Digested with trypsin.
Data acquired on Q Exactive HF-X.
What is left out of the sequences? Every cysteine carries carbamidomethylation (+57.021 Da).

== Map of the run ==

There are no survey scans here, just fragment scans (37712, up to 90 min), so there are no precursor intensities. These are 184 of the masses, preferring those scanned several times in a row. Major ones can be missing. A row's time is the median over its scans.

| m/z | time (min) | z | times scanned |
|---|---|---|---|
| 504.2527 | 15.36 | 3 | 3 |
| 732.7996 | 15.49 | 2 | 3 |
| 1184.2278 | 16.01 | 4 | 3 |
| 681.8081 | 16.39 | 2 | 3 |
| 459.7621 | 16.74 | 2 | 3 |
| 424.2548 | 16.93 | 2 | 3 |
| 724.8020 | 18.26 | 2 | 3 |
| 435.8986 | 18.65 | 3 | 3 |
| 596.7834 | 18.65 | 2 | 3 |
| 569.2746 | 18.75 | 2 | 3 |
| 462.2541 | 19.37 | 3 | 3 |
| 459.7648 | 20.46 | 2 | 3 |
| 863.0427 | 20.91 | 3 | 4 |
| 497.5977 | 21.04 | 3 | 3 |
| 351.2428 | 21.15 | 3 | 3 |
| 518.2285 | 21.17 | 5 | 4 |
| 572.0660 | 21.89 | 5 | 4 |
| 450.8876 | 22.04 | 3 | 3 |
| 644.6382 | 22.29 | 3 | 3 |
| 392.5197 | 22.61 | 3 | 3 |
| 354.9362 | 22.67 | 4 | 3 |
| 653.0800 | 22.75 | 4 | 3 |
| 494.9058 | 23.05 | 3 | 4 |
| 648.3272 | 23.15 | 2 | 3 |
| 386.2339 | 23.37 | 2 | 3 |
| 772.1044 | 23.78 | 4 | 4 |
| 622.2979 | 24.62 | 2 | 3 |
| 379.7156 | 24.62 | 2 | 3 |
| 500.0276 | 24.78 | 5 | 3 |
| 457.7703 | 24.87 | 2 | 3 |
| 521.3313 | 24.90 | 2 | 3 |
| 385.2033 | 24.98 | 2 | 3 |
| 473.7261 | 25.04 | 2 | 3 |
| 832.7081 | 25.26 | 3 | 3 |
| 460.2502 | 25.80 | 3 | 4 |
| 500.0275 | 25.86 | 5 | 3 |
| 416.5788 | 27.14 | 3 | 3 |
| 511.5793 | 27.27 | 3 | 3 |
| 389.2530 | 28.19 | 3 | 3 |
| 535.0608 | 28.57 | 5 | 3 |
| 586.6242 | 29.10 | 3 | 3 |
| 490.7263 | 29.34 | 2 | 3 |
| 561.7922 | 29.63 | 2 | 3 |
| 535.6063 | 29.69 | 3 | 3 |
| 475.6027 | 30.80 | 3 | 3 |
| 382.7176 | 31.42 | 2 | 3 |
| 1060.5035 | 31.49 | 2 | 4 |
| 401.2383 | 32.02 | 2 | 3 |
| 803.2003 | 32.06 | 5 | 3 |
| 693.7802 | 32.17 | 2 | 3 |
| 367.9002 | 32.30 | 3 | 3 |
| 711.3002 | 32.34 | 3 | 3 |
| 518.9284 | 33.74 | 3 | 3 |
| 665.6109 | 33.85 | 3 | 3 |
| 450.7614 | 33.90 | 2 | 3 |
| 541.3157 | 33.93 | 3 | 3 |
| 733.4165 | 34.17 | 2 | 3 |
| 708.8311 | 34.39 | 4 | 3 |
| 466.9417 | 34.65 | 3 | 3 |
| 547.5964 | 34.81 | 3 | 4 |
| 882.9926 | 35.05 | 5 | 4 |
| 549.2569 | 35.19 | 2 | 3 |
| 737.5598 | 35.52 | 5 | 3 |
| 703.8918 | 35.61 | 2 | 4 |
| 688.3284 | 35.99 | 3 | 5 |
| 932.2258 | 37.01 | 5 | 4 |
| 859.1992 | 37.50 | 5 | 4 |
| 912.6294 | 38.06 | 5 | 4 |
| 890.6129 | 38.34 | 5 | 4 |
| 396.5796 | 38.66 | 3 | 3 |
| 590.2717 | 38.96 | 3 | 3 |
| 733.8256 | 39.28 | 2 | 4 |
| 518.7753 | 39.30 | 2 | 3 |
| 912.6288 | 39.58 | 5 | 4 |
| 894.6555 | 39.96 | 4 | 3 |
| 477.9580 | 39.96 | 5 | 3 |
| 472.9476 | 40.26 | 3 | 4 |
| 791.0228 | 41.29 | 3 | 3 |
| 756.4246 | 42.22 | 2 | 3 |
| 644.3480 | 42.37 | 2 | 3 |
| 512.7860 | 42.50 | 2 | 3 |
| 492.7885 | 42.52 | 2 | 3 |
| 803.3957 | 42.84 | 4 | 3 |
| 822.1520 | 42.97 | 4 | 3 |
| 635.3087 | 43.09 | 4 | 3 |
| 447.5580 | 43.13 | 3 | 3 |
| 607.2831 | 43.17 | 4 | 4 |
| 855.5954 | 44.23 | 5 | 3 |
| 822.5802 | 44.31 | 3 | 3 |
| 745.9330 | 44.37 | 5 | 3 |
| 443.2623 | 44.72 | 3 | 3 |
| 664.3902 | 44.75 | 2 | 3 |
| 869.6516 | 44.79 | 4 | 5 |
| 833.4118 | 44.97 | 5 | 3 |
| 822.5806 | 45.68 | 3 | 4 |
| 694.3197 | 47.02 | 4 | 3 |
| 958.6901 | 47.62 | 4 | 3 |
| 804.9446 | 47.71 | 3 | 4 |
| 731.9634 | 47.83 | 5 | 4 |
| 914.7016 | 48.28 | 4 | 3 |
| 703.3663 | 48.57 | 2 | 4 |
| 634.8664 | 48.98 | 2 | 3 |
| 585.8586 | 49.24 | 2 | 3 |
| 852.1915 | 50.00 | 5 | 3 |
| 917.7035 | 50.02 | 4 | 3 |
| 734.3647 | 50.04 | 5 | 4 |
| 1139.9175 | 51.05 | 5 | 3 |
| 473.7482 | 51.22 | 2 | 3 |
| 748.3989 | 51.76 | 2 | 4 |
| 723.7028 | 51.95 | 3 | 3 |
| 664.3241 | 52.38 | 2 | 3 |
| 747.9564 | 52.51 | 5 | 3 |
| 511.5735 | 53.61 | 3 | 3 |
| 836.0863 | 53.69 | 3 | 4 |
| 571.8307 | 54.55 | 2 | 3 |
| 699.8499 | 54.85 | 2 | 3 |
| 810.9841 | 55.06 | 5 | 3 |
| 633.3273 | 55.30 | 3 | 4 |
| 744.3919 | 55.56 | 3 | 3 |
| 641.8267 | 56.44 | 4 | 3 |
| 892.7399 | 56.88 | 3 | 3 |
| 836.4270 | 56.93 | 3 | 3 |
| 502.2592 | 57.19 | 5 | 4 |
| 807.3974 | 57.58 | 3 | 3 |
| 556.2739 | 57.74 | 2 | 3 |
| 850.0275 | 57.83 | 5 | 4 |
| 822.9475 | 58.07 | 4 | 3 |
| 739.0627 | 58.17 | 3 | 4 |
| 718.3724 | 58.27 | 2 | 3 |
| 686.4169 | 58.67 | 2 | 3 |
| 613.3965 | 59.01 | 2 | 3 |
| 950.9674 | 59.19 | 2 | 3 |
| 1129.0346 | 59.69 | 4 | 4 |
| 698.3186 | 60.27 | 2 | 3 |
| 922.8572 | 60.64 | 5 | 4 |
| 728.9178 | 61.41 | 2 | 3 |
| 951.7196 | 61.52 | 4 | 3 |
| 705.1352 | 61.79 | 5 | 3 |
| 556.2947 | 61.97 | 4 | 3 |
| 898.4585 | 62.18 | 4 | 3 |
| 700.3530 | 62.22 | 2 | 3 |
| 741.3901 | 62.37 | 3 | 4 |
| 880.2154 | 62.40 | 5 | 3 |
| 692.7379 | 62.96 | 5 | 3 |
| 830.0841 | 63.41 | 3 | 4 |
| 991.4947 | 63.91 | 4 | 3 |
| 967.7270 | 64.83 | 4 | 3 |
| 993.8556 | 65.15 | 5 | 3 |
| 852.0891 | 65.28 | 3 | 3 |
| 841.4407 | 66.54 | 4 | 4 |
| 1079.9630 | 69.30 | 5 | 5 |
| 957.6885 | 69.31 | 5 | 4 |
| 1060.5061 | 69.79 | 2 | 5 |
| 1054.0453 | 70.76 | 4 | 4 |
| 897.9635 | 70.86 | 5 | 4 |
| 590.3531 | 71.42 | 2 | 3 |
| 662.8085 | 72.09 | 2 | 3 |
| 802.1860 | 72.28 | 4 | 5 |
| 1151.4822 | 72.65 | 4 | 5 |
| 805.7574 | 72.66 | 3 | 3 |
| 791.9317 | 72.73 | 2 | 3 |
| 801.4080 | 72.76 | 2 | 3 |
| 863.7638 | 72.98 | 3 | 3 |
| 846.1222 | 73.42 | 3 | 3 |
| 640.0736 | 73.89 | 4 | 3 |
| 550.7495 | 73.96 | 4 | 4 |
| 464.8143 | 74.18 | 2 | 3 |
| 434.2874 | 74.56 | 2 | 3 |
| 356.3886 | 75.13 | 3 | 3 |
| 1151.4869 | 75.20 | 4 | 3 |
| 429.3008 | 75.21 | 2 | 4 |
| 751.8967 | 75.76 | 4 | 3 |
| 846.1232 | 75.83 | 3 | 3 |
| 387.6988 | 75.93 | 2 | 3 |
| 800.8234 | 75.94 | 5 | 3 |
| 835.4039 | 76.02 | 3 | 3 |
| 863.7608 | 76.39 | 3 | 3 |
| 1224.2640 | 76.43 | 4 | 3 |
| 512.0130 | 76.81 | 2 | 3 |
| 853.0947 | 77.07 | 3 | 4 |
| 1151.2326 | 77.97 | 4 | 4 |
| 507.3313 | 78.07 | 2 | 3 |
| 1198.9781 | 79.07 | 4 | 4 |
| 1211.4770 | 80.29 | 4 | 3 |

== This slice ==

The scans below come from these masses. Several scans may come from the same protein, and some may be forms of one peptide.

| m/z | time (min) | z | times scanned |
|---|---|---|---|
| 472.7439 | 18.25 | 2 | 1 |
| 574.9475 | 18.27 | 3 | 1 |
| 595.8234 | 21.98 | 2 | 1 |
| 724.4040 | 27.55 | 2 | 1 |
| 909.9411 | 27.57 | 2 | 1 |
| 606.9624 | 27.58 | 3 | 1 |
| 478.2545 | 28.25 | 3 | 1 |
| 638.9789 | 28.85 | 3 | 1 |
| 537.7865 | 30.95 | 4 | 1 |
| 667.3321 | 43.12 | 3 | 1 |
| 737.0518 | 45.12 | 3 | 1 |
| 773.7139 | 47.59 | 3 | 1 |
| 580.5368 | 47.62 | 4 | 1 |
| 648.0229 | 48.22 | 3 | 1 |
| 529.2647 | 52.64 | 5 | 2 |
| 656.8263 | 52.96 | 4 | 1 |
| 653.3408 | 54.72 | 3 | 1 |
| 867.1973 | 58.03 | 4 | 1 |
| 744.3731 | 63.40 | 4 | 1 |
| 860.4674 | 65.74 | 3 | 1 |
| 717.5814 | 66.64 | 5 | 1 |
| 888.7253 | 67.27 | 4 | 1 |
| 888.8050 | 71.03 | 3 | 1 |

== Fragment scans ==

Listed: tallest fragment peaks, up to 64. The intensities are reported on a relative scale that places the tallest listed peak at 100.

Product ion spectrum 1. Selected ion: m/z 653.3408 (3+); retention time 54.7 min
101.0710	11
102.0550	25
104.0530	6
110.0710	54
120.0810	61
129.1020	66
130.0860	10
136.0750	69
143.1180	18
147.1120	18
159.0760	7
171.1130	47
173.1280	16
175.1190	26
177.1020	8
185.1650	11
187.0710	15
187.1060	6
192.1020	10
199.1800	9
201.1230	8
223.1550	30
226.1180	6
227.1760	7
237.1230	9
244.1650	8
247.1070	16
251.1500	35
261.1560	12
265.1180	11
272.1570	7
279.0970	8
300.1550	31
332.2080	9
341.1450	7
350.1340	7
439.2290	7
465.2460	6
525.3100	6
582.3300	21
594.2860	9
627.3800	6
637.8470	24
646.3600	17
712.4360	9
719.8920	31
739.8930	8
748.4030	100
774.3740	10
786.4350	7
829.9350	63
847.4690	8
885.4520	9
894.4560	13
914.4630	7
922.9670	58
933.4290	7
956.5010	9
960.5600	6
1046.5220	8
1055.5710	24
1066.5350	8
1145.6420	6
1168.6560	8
Peak identities:
175.1190 y1
439.2290 y3
525.3100 y8++
582.3300 y9++
646.3600 y10++
719.8920 y11++
748.4030 y12++
829.9350 y13++
894.4560 y14++
922.9670 y15++
171.1130 b2
300.1550 b3
1145.6420 y9-H2O
637.8470 y10-NH3++
739.8930 y12-NH3++
885.4520 y14-H2O++
143.1180 a2
272.1570 a3
159.0760 GE-CO internal
187.0710 GE internal
199.1800 LI-CO internal
227.1760 LI internal
237.1230 YT-CO internal
247.1070 YT-H2O internal
265.1180 YT internal
350.1340 GEY internal
101.0710 Q immonium
102.0550 E immonium
120.0810 F immonium
136.0750 Y immonium
Leading candidate: LGEYGFQNELIVRYTR
Conf.: 99%

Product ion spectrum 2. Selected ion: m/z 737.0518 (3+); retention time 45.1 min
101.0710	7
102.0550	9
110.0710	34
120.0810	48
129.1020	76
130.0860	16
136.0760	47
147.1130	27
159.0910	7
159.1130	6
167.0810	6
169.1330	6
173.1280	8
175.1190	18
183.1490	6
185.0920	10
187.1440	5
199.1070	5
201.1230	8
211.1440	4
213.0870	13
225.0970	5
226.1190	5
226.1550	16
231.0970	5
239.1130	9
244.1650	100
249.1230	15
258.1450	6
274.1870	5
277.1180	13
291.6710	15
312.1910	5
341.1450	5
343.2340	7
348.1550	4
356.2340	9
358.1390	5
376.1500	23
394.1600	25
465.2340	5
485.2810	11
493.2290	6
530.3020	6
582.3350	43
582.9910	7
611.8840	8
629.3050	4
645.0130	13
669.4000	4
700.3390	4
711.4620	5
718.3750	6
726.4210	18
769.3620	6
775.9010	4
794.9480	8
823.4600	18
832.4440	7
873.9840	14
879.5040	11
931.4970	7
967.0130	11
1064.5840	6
Peak identities:
175.1190 y1
274.1870 y2
711.4620 y6
356.2340 y6++
611.8840 y11++
669.4000 y12++
726.4210 y13++
794.9480 y14++
823.4600 y15++
873.9840 y16++
931.4970 y17++
967.0130 y18++
645.0130 y18+++
277.1180 b2
348.1550 b3
249.1230 a2
102.0550 E immonium
110.0710 H immonium
120.0810 F immonium
Leading candidate: FEADTGHNDVALLDLARPVR
Conf.: 99%
Further peaks fit a co-eluting peptide: TPIVGQPSIPGGPVR [z=2] - b2 199.1070, b3 312.1910, y5 485.2810, y6 582.3350, y9 879.5040, y11 1064.5840

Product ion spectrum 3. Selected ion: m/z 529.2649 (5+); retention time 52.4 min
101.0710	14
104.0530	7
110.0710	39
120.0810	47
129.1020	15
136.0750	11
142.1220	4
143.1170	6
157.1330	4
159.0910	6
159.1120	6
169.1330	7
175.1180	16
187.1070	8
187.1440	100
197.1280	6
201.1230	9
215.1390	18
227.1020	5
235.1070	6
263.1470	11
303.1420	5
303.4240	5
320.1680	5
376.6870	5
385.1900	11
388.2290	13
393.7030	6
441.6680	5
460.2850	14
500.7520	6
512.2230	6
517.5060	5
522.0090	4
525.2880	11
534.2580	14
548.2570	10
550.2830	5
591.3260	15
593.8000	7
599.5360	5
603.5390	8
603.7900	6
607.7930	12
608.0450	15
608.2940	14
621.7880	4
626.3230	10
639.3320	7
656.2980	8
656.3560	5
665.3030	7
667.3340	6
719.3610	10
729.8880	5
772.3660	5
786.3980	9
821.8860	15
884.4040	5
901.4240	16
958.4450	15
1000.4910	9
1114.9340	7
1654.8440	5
Peak identities:
175.1180 y1
388.2290 y3
525.2880 y4
263.1470 y4++
639.3320 y5
320.1680 y5++
786.3980 y6
393.7030 y6++
901.4240 y7
1000.4910 y8
500.7520 y8++
550.2830 y9++
593.8000 y10++
667.3340 y11++
215.1390 b2
772.3660 b13++
385.1900 y6-NH3++
884.4040 y7-NH3
197.1280 b2-H2O
187.1440 a2
159.1120 SV-CO internal
187.1070 SV internal
235.1070 FS internal
110.0710 H immonium
120.0810 F immonium
Leading candidate: TILDDLRTEDHFSVVDFNHNVR
Conf.: 99%

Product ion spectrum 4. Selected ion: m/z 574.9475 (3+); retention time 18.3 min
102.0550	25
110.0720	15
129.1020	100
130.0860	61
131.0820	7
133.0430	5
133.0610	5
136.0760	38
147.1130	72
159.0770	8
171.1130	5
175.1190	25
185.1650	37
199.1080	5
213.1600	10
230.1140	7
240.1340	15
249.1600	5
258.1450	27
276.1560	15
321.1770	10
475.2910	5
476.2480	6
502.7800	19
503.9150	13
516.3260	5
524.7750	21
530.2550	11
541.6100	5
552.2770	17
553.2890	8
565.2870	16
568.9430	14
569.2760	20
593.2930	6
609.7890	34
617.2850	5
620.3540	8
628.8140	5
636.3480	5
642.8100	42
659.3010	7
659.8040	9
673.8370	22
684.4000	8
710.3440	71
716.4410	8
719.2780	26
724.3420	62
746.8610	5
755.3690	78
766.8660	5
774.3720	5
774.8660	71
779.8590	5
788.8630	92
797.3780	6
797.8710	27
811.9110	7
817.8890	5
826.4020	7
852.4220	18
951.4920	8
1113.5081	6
Peak identities:
147.1130 y1
276.1560 y2
593.2930 y5
502.7800 y9++
826.4020 y14++
159.0770 b2
719.2780 b6
530.2550 b9++
642.8100 b12++
724.3420 b13++
788.8630 b14++
129.1020 y1-H2O
130.0860 y1-NH3
258.1450 y2-H2O
774.3720 y13-NH3++
817.8890 y14-NH3++
1113.5081 b10-NH3
779.8590 b14-H2O++
131.0820 a2
568.9430 prec-H2O+++
569.2760 prec-NH3+++
102.0550 E immonium
133.0430 C(cam) immonium
136.0760 Y immonium
Leading candidate: ASCERDALRAPGYEK
Conf.: 99%

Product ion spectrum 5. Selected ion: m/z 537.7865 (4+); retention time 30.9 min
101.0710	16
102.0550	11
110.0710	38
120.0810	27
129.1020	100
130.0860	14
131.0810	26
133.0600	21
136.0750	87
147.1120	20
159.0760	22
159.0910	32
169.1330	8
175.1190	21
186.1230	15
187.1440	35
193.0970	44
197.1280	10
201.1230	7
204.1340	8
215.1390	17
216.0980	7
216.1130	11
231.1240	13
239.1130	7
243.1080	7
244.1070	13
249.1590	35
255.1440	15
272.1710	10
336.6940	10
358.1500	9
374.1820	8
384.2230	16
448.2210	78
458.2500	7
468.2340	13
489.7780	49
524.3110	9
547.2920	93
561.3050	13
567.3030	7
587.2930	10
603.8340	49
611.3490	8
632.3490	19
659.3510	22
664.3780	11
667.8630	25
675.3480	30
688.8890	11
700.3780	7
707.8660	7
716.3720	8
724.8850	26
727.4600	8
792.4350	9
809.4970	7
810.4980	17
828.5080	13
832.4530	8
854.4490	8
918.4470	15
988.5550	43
Peak identities:
175.1190 y1
524.3110 y9++
632.3490 y11++
688.8890 y12++
215.1390 b2
197.1280 b2-H2O
187.1440 a2
101.0710 Q immonium
102.0550 E immonium
Leading candidate: TLDANQEITDLESKKSVTR
Conf.: 90%

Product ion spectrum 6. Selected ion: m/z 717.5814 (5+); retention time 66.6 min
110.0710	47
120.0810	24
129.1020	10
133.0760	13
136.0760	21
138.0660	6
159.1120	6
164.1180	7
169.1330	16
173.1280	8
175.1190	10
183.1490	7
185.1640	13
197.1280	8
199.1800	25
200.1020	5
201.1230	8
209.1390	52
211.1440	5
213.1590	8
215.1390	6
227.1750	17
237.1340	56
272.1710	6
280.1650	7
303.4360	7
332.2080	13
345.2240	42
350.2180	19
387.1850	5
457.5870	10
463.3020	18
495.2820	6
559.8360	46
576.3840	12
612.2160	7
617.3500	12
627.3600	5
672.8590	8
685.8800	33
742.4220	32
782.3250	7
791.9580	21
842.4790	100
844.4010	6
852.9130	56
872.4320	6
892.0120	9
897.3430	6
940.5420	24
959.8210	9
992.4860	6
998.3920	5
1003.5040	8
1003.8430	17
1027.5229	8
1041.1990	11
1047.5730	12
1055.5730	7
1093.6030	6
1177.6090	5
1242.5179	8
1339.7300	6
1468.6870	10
Peak identities:
175.1190 y1
345.2240 y3
559.8360 y9++
617.3500 y10++
685.8800 y11++
457.5870 y11+++
742.4220 y12++
495.2820 y12+++
791.9580 y13++
842.4790 y14++
892.0120 y15++
940.5420 y16++
627.3600 y16+++
1177.6090 y21++
959.8210 y26+++
1003.5040 y27+++
1041.1990 y28+++
237.1340 b2
350.2180 b3
463.3020 b4
576.3840 b5
1093.6030 b10
672.8590 b12++
852.9130 b16++
332.2080 b3-H2O
844.4010 b16-NH3++
992.4860 b19-H2O++
209.1390 a2
169.1330 PV-CO internal
173.1280 VT-CO internal
185.1640 VI-CO internal
197.1280 PV internal
199.1800 II-CO internal
201.1230 VT internal
213.1590 VI internal
227.1750 II internal
387.1850 TDGL internal
110.0710 H immonium
136.0760 Y immonium
1003.8430 y27+++ 13C
Leading candidate: HVIIIMTDGLHNMGGDPVTVIHDIRYLLDIGR
Conf.: 99%

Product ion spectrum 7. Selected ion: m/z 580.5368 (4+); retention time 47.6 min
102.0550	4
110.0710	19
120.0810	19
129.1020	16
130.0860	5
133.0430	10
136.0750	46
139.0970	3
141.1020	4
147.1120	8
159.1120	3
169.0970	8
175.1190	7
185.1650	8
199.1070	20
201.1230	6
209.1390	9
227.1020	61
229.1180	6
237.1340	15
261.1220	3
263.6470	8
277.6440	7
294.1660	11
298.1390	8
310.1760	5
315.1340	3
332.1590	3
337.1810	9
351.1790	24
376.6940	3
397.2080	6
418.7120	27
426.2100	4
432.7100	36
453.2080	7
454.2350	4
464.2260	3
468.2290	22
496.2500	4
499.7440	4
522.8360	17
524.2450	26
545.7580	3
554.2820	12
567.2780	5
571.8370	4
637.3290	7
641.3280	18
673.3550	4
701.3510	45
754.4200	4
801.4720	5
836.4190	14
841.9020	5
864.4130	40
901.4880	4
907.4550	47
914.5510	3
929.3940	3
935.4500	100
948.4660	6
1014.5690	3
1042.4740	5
Peak identities:
147.1120 y1
310.1760 y2
397.2080 y3
199.1070 y3++
641.3280 y5
754.4200 y6
901.4880 y7
1014.5690 y8
841.9020 y13++
499.7440 y16++++
237.1340 b2
453.2080 b4
524.2450 b5
637.3290 b6
129.1020 y1-H2O
130.0860 y1-NH3
209.1390 a2
496.2500 a5
332.1590 PFS internal
102.0550 E immonium
110.0710 H immonium
120.0810 F immonium
133.0430 C(cam) immonium
136.0750 Y immonium
Leading candidate: HVSEAICNEQHLFLPFSYK
Conf.: 99%

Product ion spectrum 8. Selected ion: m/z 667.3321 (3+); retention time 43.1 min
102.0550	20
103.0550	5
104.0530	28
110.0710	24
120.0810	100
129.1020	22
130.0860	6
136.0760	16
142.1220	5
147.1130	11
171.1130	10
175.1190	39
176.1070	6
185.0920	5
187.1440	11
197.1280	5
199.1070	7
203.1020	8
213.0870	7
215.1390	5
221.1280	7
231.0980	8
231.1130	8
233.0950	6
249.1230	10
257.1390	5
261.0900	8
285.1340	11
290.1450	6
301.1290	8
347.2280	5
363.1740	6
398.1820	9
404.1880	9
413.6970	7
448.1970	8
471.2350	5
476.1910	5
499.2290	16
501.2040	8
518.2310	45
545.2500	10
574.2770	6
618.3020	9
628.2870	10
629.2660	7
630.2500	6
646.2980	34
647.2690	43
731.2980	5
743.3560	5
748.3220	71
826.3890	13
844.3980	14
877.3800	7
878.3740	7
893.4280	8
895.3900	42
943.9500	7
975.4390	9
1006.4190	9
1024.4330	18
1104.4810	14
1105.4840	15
Peak identities:
147.1130 y1
347.2280 y3
893.4280 y15++
943.9500 y16++
215.1390 b2
129.1020 y1-H2O
130.0860 y1-NH3
197.1280 b2-H2O
187.1440 a2
102.0550 E immonium
104.0530 M immonium
120.0810 F immonium
136.0760 Y immonium
Leading candidate: ITEVARMDNPDTFYSLK
Conf.: 90%
Further peaks fit a co-eluting peptide: TPYHFPTMEFTENNDR [z=3] - y1 175.1190, b2 199.1070, y2 290.1450, y3 404.1880, b4 499.2290, y4 518.2310, b5 646.2980, b6 743.3560, y6 748.3220, b7 844.3980, y7 895.3900, b8 975.4390, y8 1024.4330, b9 1104.4810

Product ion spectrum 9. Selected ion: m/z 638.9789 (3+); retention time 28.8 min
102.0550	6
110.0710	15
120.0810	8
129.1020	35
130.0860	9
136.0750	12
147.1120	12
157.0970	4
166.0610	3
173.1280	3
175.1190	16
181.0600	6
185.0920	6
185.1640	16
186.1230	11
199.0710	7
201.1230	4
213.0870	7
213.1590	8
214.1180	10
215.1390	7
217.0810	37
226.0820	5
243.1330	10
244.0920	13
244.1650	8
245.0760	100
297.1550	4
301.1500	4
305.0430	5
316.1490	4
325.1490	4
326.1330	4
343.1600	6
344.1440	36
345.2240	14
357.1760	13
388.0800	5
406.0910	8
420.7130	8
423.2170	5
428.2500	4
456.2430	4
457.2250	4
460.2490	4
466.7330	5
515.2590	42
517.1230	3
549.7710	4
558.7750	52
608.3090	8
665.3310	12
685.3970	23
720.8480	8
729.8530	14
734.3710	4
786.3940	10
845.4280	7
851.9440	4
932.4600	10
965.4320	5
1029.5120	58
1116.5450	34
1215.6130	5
Peak identities:
175.1190 y1
345.2240 y3
460.2490 y4
685.3970 y6
845.4280 y7
423.2170 y7++
932.4600 y8
466.7330 y8++
1029.5120 y9
515.2590 y9++
1116.5450 y10
558.7750 y10++
1215.6130 y11
608.3090 y11++
665.3310 y12++
729.8530 y13++
786.3940 y14++
245.0760 b2
344.1440 b3
457.2250 b4
549.7710 y10-H2O++
720.8480 y13-H2O++
326.1330 b3-H2O
217.0810 a2
316.1490 a3
157.0970 SP-CO internal
185.0920 SP internal
185.1640 VL-CO internal
186.1230 NV-CO internal
213.1590 VL internal
214.1180 NV internal
215.1390 LE-CO internal
226.0820 EN-H2O internal
243.1330 LE internal
244.0920 EN internal
301.1500 NVS internal
325.1490 ENV-H2O internal
343.1600 ENV internal
357.1760 LEN internal
456.2430 VLEN internal
102.0550 E immonium
Leading candidate: DEVLENVSPSCPKDAVR
Conf.: 99%

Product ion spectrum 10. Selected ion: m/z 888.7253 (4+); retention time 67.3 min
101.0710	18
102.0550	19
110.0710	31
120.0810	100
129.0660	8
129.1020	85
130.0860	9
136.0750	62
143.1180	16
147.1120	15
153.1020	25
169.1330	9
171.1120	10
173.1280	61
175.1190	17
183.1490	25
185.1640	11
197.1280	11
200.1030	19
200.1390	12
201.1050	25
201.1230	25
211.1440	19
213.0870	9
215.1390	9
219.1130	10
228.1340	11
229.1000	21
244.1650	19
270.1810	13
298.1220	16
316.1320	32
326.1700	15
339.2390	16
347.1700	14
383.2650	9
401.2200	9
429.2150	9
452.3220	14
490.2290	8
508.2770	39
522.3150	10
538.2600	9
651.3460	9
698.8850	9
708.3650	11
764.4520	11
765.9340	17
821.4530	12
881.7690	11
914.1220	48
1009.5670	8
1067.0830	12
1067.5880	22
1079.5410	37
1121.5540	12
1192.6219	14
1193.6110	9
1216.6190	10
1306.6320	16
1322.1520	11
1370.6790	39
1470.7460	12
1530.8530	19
Peak identities:
147.1120 y1
508.2770 y4
1079.5410 y9
1192.6219 y10
1530.8530 y13
765.9340 y13++
1009.5670 y17++
1067.0830 y18++
201.1230 b2
538.2600 b5
651.3460 b6
708.3650 b7
821.4530 b8
1121.5540 b11
1306.6320 b13
129.1020 y1-H2O
130.0860 y1-NH3
173.1280 a2
143.1180 IG-CO internal
171.1120 IG internal
183.1490 IP-CO internal
197.1280 TL-H2O internal
200.1390 IN-CO internal
211.1440 IP internal
215.1390 TL internal
228.1340 IN internal
339.2390 PLK internal
452.3220 IPLK internal
490.2290 NLDF internal
102.0550 E immonium
110.0710 H immonium
120.0810 F immonium
136.0750 Y immonium
1067.5880 y18++ 13C
Leading candidate: SIEAHIGINGEANLDFLNIPLKIPEMTLPYTK
Conf.: 90%

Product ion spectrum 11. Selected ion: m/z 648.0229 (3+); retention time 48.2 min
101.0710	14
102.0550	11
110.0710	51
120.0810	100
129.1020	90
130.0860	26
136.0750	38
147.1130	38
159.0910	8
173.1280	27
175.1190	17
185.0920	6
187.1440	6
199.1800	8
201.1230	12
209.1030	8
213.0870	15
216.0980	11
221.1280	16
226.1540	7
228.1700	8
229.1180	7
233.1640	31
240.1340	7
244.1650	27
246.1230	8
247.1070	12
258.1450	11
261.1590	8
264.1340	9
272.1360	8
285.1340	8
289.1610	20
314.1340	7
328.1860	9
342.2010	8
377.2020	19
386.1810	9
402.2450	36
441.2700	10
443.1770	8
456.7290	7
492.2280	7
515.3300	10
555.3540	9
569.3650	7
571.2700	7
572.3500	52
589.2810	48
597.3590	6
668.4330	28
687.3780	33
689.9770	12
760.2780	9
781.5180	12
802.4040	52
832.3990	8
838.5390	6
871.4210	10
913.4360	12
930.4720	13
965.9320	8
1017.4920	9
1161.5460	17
Peak identities:
175.1190 y1
289.1610 y2
402.2450 y3
515.3300 y4
572.3500 y5
687.3780 y6
802.4040 y7
1017.4920 y9
1161.5460 y11
228.1700 b2
555.3540 b5
668.4330 b6
781.5180 b7
838.5390 b8
272.1360 y2-NH3
913.4360 y8-NH3
456.7290 y8-H2O++
240.1340 IGS-H2O internal
258.1450 IGS internal
328.1860 VDL internal
342.2010 DLL internal
441.2700 VDLL internal
101.0710 Q immonium
Leading candidate: VKVDLLIGSSQDDGLINR
Conf.: 99%

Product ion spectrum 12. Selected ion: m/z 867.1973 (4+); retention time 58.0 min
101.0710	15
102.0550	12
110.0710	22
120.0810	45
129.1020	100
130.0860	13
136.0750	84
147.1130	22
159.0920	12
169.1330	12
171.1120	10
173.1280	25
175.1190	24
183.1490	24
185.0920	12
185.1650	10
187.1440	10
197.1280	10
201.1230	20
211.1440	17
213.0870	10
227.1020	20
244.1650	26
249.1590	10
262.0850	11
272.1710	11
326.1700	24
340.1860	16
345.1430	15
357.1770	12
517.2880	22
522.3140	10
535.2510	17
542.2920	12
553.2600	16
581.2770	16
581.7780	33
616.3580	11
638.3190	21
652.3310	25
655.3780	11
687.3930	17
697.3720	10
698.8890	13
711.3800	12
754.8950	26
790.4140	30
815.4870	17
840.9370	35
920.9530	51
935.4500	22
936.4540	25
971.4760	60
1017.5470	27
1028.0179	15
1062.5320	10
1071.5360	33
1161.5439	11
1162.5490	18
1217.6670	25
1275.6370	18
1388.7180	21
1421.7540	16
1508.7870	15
Peak identities:
175.1190 y1
517.2880 y4
616.3580 y5
687.3930 y6
815.4870 y7
1017.5470 y9
1217.6670 y11
1421.7540 y13
711.3800 y13++
1508.7870 y14
754.8950 y14++
790.4140 y15++
840.9370 y16++
920.9530 y17++
971.4760 y18++
1028.0179 y19++
1071.5360 y20++
1062.5320 y20-H2O++
553.2600 b6-H2O
652.3310 b7-H2O
697.3720 b14-H2O++
102.0550 a1
171.1120 AV internal
173.1280 SL-CO internal
185.0920 PS internal
201.1230 SL internal
262.0850 TC internal
101.0710 Q immonium
120.0810 F immonium
159.0920 W immonium
Leading candidate: ESGPSLVKPSQTLSLTCTASGFSLSDKAVGWVR
Conf.: 90%

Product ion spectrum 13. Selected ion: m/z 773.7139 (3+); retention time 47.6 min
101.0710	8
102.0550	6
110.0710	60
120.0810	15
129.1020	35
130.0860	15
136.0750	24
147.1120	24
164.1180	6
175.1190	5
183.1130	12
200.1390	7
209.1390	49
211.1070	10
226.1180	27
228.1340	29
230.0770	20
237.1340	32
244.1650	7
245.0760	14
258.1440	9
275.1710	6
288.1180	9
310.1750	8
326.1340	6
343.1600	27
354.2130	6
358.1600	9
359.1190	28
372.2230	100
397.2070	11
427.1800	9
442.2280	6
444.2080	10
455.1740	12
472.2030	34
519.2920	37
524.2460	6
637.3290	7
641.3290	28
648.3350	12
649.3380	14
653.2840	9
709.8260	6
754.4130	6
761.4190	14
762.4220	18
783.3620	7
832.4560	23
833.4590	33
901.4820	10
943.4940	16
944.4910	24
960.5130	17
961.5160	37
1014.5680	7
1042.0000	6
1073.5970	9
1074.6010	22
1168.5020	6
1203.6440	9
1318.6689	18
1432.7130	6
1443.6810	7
The same neutral mass as scan 7, at another charge and at about the same time. Recurring here: scan 7's b6, y1, y2, y3, y5, y6, y7 and y8.
Peak identities:
147.1120 y1
310.1750 y2
397.2070 y3
641.3290 y5
754.4130 y6
901.4820 y7
1014.5680 y8
1042.0000 y17++
237.1340 b2
524.2460 b5
637.3290 b6
1168.5020 b10
653.2840 b11++
709.8260 b12++
783.3620 b13++
129.1020 y1-H2O
130.0860 y1-NH3
209.1390 a2
288.1180 SEA internal
101.0710 Q immonium
102.0550 E immonium
110.0710 H immonium
120.0810 F immonium
136.0750 Y immonium
Leading candidate: HVSEAICNEQHLFLPFSYK
Conf.: 99%
Further peaks fit a co-eluting peptide: INDEIQALEFPQK [z=2] - b2 228.1340, y2 275.1710, b3 343.1600, y3 372.2230, b4 472.2030, y4 519.2920, y5 648.3350, y6 761.4190, y7 832.4560, y8 960.5130, y9 1073.5970

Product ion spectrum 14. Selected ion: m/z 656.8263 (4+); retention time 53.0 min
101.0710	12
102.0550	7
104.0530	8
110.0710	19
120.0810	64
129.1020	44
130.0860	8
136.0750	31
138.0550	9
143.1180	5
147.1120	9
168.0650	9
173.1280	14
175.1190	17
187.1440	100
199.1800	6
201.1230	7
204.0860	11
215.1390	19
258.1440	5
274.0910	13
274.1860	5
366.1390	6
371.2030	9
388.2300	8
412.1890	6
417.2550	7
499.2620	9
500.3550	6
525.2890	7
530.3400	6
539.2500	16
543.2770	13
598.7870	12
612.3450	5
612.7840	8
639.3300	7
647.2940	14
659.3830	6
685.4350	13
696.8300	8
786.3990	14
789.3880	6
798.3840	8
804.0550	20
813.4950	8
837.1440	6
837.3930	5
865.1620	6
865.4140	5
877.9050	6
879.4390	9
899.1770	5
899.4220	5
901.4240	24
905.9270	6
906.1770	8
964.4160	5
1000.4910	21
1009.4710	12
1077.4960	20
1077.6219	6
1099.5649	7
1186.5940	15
Peak identities:
175.1190 y1
274.1860 y2
388.2300 y3
525.2890 y4
639.3300 y5
786.3990 y6
901.4240 y7
1000.4910 y8
1099.5649 y9
1186.5940 y10
899.4220 y15++
804.0550 y20+++
215.1390 b2
371.2030 y3-NH3
187.1440 a2
102.0550 E immonium
110.0710 H immonium
120.0810 F immonium
Leading candidate: TILDDLRTED(-18.01)HFSVVDFNHNVR
Conf.: 30%
Other candidates: TILDDLRT(-18.01)EDHFSVVDFNHNVR (prob. 25%); TILDDLRTE(-18.01)DHFSVVDFNHNVR (prob. 15%); TILD(-18.01)DLRTEDHFSVVDFNHNVR (prob. 5%); something unlisted (prob. 25%)
Positional isomers that this scan does not fully resolve.

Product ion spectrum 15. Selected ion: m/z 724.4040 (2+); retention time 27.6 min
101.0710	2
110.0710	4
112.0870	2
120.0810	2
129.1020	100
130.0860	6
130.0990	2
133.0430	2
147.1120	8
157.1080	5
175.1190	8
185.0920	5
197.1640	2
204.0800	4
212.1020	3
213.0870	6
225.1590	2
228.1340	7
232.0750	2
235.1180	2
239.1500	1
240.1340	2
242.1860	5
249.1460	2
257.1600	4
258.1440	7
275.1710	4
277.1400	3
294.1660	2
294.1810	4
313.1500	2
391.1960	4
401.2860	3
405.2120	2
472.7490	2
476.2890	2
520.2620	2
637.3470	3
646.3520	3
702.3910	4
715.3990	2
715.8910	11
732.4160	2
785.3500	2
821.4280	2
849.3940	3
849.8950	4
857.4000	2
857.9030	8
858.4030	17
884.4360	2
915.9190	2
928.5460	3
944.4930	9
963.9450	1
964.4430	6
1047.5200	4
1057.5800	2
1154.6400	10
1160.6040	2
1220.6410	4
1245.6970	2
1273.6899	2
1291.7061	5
Peak identities:
175.1190 y1
401.2860 y3
928.5460 y8
1057.5800 y9
1154.6400 y10
1291.7061 y11
646.3520 y11++
294.1660 b2
520.2620 b4
821.4280 b7
1047.5200 b9
1160.6040 b10
1273.6899 b11
637.3470 b11++
157.1080 y1-H2O
277.1400 b2-NH3
1245.6970 a11
715.3990 prec-H2O++
715.8910 prec-NH3++
110.0710 H immonium
112.0870 R-NH3 immonium
Leading candidate: RHPELSTPELLR
Conf.: 99%

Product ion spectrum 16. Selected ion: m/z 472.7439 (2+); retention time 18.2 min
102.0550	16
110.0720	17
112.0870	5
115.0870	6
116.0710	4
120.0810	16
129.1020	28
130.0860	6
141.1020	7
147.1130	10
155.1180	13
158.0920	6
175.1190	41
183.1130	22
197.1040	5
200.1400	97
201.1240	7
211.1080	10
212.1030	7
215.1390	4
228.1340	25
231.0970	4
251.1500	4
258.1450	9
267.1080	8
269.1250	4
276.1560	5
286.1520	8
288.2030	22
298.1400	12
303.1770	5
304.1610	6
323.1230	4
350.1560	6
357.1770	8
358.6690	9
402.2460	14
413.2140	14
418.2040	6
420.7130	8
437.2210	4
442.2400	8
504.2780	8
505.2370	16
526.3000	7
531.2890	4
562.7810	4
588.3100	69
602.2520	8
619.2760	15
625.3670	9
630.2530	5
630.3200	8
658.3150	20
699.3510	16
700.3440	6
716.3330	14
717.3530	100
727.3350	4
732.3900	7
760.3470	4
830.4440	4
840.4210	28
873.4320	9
Peak identities:
175.1190 y1
303.1770 y2
402.2460 y3
531.2890 y4
588.3100 y5
717.3530 y6
830.4440 y7
228.1340 b2
357.1770 b3
158.0920 y1-NH3
286.1520 y2-NH3
211.1080 b2-NH3
200.1400 a2
102.0550 E immonium
112.0870 R-NH3 immonium
Leading candidate: NLEGEVQR
Conf.: 99%
Further peaks fit a co-eluting peptide: GRLDSELR [z=2] - y2 288.2030, b4 442.2400, y4 504.2780, b6 658.3150, y6 732.3900

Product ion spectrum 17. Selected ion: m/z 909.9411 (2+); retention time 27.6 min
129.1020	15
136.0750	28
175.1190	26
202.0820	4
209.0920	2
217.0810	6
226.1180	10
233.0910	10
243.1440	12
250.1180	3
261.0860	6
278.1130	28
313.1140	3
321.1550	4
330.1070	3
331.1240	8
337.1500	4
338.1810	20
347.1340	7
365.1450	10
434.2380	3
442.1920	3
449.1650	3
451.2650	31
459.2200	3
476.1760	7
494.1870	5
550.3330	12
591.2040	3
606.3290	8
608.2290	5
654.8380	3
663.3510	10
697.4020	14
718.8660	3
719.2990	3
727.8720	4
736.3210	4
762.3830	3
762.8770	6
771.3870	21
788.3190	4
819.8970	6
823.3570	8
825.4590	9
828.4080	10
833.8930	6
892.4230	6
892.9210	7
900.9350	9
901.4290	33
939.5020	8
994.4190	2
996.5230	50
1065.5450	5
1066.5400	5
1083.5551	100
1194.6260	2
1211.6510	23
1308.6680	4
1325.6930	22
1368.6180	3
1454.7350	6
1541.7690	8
Peak identities:
175.1190 y1
338.1810 y2
451.2650 y3
550.3330 y4
697.4020 y5
825.4590 y6
939.5020 y7
996.5230 y8
1083.5551 y9
1211.6510 y10
606.3290 y10++
1325.6930 y11
663.3510 y11++
1454.7350 y12
727.8720 y12++
1541.7690 y13
771.3870 y13++
828.4080 y14++
278.1130 b2
365.1450 b3
494.1870 b4
608.2290 b5
736.3210 b6
823.3570 b7
994.4190 b9
1368.6180 b12
321.1550 y2-NH3
434.2380 y3-NH3
1065.5450 y9-H2O
1194.6260 y10-NH3
1308.6680 y11-NH3
654.8380 y11-NH3++
718.8660 y12-H2O++
762.3830 y13-H2O++
762.8770 y13-NH3++
819.8970 y14-NH3++
261.0860 b2-NH3
347.1340 b3-H2O
476.1760 b4-H2O
591.2040 b5-NH3
719.2990 b6-NH3
250.1180 a2
337.1500 a3
900.9350 prec-H2O++
901.4290 prec-NH3++
202.0820 NS internal
217.0810 SE internal
243.1440 NK internal
313.1140 NSE-H2O internal
331.1240 NSE internal
459.2200 SENK internal
136.0750 Y immonium
1066.5400 y9-H2O 13C
Leading candidate: YNSENKSGNQFVLYR
Conf.: 99%

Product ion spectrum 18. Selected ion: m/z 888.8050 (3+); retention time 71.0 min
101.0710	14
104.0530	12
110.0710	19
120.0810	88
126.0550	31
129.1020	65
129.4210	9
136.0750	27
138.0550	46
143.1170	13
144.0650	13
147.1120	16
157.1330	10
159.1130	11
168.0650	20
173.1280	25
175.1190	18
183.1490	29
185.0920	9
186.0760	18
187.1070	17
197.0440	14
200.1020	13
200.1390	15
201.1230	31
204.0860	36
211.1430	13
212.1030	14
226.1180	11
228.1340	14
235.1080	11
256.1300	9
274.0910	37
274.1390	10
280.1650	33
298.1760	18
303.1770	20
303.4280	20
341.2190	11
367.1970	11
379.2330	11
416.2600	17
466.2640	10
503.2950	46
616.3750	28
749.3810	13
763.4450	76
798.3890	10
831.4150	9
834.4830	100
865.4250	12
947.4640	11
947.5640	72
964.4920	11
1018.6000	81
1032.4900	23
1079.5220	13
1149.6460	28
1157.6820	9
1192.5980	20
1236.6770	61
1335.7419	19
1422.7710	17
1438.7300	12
Peak identities:
175.1190 y1
303.1770 y3
416.2600 y4
503.2950 y5
616.3750 y6
763.4450 y7
834.4830 y8
947.5640 y9
1018.6000 y10
1149.6460 y11
1236.6770 y12
1335.7419 y13
1422.7710 y14
212.1030 b2
798.3890 b7
1032.4900 b9
749.3810 b14-H2O++
159.1130 SV-CO internal
173.1280 LS-CO internal
183.1490 PL-CO internal
185.0920 SP internal
187.1070 SV internal
201.1230 LS internal
211.1430 PL internal
235.1080 FS internal
256.1300 SVS-H2O internal
274.1390 SVS internal
280.1650 SPL-H2O internal
298.1760 SPL internal
104.0530 M immonium
120.0810 F immonium
Leading candidate: NPNKNVMFSPLSVSMALAFLSLGAR
Conf.: 99%

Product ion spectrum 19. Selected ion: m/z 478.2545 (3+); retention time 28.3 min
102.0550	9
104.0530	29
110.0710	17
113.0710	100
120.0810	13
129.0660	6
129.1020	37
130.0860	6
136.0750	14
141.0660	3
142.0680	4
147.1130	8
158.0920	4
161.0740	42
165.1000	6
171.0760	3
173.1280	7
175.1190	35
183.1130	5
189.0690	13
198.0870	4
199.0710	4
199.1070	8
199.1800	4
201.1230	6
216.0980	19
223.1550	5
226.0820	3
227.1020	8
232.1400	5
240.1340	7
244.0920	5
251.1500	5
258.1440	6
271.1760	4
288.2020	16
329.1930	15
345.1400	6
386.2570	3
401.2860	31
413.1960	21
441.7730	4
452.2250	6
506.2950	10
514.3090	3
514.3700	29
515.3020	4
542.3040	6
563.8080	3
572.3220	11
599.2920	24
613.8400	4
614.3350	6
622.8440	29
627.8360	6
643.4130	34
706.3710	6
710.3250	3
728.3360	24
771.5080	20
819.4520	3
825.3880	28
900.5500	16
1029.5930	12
Peak identities:
175.1190 y1
288.2020 y2
401.2860 y3
514.3700 y4
643.4130 y5
771.5080 y6
386.2570 y6++
900.5500 y7
1029.5930 y8
515.3020 y8++
572.3220 y9++
622.8440 y10++
189.0690 b2
158.0920 y1-NH3
271.1760 y2-NH3
441.7730 y7-H2O++
506.2950 y8-H2O++
563.8080 y9-NH3++
613.8400 y10-H2O++
614.3350 y10-NH3++
161.0740 a2
198.0870 TN-H2O internal
216.0980 TN internal
226.0820 NE-H2O internal
240.1340 EK-H2O internal
244.0920 NE internal
258.1440 EK internal
345.1400 TNE internal
102.0550 E immonium
104.0530 M immonium
Leading candidate: GMTNEEKEILIR
Conf.: 99%
Further peaks fit a co-eluting peptide: MPEFYNR [z=2] - y3 452.2250, y4 599.2920, y5 728.3360, y6 825.3880

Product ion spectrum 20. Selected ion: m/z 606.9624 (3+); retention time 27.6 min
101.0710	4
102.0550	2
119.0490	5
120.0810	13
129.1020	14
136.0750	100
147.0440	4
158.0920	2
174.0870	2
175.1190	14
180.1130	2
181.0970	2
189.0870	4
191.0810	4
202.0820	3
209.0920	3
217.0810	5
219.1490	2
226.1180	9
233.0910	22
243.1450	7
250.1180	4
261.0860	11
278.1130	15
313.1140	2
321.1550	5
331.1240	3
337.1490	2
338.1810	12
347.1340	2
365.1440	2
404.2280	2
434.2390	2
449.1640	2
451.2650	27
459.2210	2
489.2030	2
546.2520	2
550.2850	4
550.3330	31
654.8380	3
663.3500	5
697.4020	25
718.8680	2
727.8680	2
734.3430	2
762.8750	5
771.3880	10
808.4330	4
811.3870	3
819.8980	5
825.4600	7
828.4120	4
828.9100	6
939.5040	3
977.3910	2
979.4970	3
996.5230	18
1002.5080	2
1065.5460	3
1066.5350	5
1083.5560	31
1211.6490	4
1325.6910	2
The same neutral mass as scan 17, in a different charge state and at about the same time. Shared peaks include that scan's y8, y9, y10, y11, y11++, y12++, y13++ and y14++.
Peak identities:
175.1190 y1
338.1810 y2
451.2650 y3
550.3330 y4
697.4020 y5
825.4600 y6
939.5040 y7
996.5230 y8
1083.5560 y9
1211.6490 y10
1325.6910 y11
663.3500 y11++
727.8680 y12++
771.3880 y13++
828.4120 y14++
278.1130 b2
365.1440 b3
158.0920 y1-NH3
321.1550 y2-NH3
434.2390 y3-NH3
808.4330 y6-NH3
979.4970 y8-NH3
1065.5460 y9-H2O
1066.5350 y9-NH3
654.8380 y11-NH3++
718.8680 y12-H2O++
762.8750 y13-NH3++
819.8980 y14-NH3++
261.0860 b2-NH3
347.1340 b3-H2O
977.3910 b9-NH3
489.2030 b9-NH3++
250.1180 a2
337.1490 a3
174.0870 NS-CO internal
189.0870 SE-CO internal
202.0820 NS internal
217.0810 SE internal
243.1450 NK internal
313.1140 NSE-H2O internal
331.1240 NSE internal
459.2210 SENK internal
101.0710 Q immonium
102.0550 E immonium
120.0810 F immonium
136.0750 Y immonium
828.9100 y14++ 13C
Leading candidate: YNSENKSGNQFVLYR
Conf.: 99%

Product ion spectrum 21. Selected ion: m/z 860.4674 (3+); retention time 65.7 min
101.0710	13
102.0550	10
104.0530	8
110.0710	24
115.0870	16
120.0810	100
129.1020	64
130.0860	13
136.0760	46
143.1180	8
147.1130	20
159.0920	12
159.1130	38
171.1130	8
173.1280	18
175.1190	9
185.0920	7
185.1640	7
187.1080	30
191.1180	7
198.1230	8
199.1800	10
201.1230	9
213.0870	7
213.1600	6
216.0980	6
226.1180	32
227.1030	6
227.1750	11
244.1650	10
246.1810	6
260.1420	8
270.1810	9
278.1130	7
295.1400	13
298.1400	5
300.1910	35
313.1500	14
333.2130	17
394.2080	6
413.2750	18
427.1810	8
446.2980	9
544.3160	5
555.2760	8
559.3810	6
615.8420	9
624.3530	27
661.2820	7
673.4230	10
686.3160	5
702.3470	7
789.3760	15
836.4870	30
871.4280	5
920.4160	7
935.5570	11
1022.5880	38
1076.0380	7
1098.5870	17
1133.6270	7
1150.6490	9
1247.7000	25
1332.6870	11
Peak identities:
147.1130 y1
246.1810 y2
333.2130 y3
446.2980 y4
559.3810 y5
673.4230 y6
836.4870 y7
935.5570 y8
1022.5880 y9
1150.6490 y10
1247.7000 y11
624.3530 y11++
187.1080 b2
300.1910 b3
413.2750 b4
544.3160 b5
1098.5870 b10
1332.6870 b12
129.1020 y1-H2O
130.0860 y1-NH3
1133.6270 y10-NH3
615.8420 y11-NH3++
159.1130 a2
173.1280 LS-CO internal
185.0920 SP internal
185.1640 VL-CO internal
198.1230 PQ-CO internal
199.1800 LL-CO internal
201.1230 LS internal
213.1600 VL internal
216.0980 QS internal
226.1180 PQ internal
227.1030 PE internal
227.1750 LL internal
260.1420 MK internal
278.1130 YN internal
295.1400 SPQ-H2O internal
298.1400 PEA internal
313.1500 SPQ internal
427.1810 PEAE internal
661.2820 PEAEFS internal
101.0710 Q immonium
102.0550 E immonium
104.0530 M immonium
120.0810 F immonium
136.0760 Y immonium
Leading candidate: SVLLMKPEAEFSPQSVYNLLSVK
Conf.: 99%

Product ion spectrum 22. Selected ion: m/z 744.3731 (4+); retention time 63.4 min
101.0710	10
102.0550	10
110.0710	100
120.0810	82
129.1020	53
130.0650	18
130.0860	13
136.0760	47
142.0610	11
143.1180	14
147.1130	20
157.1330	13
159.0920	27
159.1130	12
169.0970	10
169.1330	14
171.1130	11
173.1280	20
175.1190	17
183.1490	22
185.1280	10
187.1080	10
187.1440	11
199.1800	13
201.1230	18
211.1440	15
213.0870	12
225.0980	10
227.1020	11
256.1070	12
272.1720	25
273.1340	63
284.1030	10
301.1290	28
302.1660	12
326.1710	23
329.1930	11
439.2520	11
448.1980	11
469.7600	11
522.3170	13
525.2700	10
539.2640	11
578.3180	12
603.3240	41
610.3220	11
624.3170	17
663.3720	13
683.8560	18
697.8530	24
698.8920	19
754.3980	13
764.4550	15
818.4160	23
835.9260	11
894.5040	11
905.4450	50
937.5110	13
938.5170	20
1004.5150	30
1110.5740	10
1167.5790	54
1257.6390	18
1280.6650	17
Peak identities:
175.1190 y1
272.1720 y2
603.3240 y5
302.1660 y5++
818.4160 y8
905.4450 y9
1004.5150 y10
1167.5790 y11
1280.6650 y12
301.1290 b2
448.1980 b3
284.1030 b2-NH3
273.1340 a2
143.1180 GL-CO internal
159.1130 VS-CO internal
169.0970 AP internal
171.1130 GL internal
183.1490 LP-CO internal
187.1080 VS internal
211.1440 LP internal
110.0710 H immonium
120.0810 F immonium
136.0760 Y immonium
159.0920 W immonium
Leading candidate: NWFGLPGRLDAAMAGHIYVSGSAPSFPR
Conf.: 90%

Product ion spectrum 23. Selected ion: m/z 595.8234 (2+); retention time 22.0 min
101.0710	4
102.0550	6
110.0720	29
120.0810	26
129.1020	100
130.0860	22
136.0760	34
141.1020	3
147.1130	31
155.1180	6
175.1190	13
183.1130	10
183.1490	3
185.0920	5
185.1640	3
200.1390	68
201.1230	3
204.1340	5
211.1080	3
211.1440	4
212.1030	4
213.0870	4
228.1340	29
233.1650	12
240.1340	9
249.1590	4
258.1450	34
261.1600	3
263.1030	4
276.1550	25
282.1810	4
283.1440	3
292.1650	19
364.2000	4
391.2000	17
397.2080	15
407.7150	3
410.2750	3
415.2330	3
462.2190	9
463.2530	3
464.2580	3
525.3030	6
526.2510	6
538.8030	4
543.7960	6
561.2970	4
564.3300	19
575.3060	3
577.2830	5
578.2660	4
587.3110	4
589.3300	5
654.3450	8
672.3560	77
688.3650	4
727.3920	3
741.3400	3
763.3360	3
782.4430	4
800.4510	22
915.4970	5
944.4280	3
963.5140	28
Peak identities:
147.1130 y1
276.1550 y2
462.2190 y4
575.3060 y5
672.3560 y6
963.5140 y8
538.8030 y9++
228.1340 b2
391.2000 b3
915.4970 b8
129.1020 y1-H2O
130.0860 y1-NH3
258.1450 y2-H2O
654.3450 y6-H2O
211.1080 b2-NH3
200.1390 a2
587.3110 prec-NH3++
183.1490 PL-CO internal
211.1440 PL internal
282.1810 PLA internal
292.1650 YK internal
397.2080 PLAD internal
410.2750 KPLA internal
526.2510 PLADE internal
102.0550 E immonium
136.0760 Y immonium
Leading candidate: NLYKPLADEK
Conf.: 99%

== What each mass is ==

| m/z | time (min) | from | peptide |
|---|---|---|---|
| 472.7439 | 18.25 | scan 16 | NLEGEVQR |
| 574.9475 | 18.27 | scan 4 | ASCERDALRAPGYEK |
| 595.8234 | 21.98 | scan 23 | NLYKPLADEK |
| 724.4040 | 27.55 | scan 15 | RHPELSTPELLR |
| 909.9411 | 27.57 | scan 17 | YNSENKSGNQFVLYR |
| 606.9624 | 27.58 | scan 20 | YNSENKSGNQFVLYR |
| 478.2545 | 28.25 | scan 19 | GMTNEEKEILIR |
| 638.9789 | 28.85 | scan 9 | DEVLENVSPSCPKDAVR |
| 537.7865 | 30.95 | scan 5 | TLDANQEITDLESKKSVTR |
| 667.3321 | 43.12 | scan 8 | ITEVARMDNPDTFYSLK |
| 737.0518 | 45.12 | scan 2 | FEADTGHNDVALLDLARPVR |
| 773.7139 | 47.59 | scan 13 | HVSEAICNEQHLFLPFSYK |
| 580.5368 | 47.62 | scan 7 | HVSEAICNEQHLFLPFSYK |
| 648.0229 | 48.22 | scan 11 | VKVDLLIGSSQDDGLINR |
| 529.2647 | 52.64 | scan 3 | TILDDLRTEDHFSVVDFNHNVR |
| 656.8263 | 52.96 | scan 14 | TILDDLRTED(-18.01)HFSVVDFNHNVR (only a guess) |
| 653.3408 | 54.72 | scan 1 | LGEYGFQNELIVRYTR |
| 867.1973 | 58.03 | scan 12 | ESGPSLVKPSQTLSLTCTASGFSLSDKAVGWVR |
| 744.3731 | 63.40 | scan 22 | NWFGLPGRLDAAMAGHIYVSGSAPSFPR |
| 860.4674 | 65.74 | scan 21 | SVLLMKPEAEFSPQSVYNLLSVK |
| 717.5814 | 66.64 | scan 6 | HVIIIMTDGLHNMGGDPVTVIHDIRYLLDIGR |
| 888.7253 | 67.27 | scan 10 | SIEAHIGINGEANLDFLNIPLKIPEMTLPYTK |
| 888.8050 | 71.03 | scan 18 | NPNKNVMFSPLSVSMALAFLSLGAR |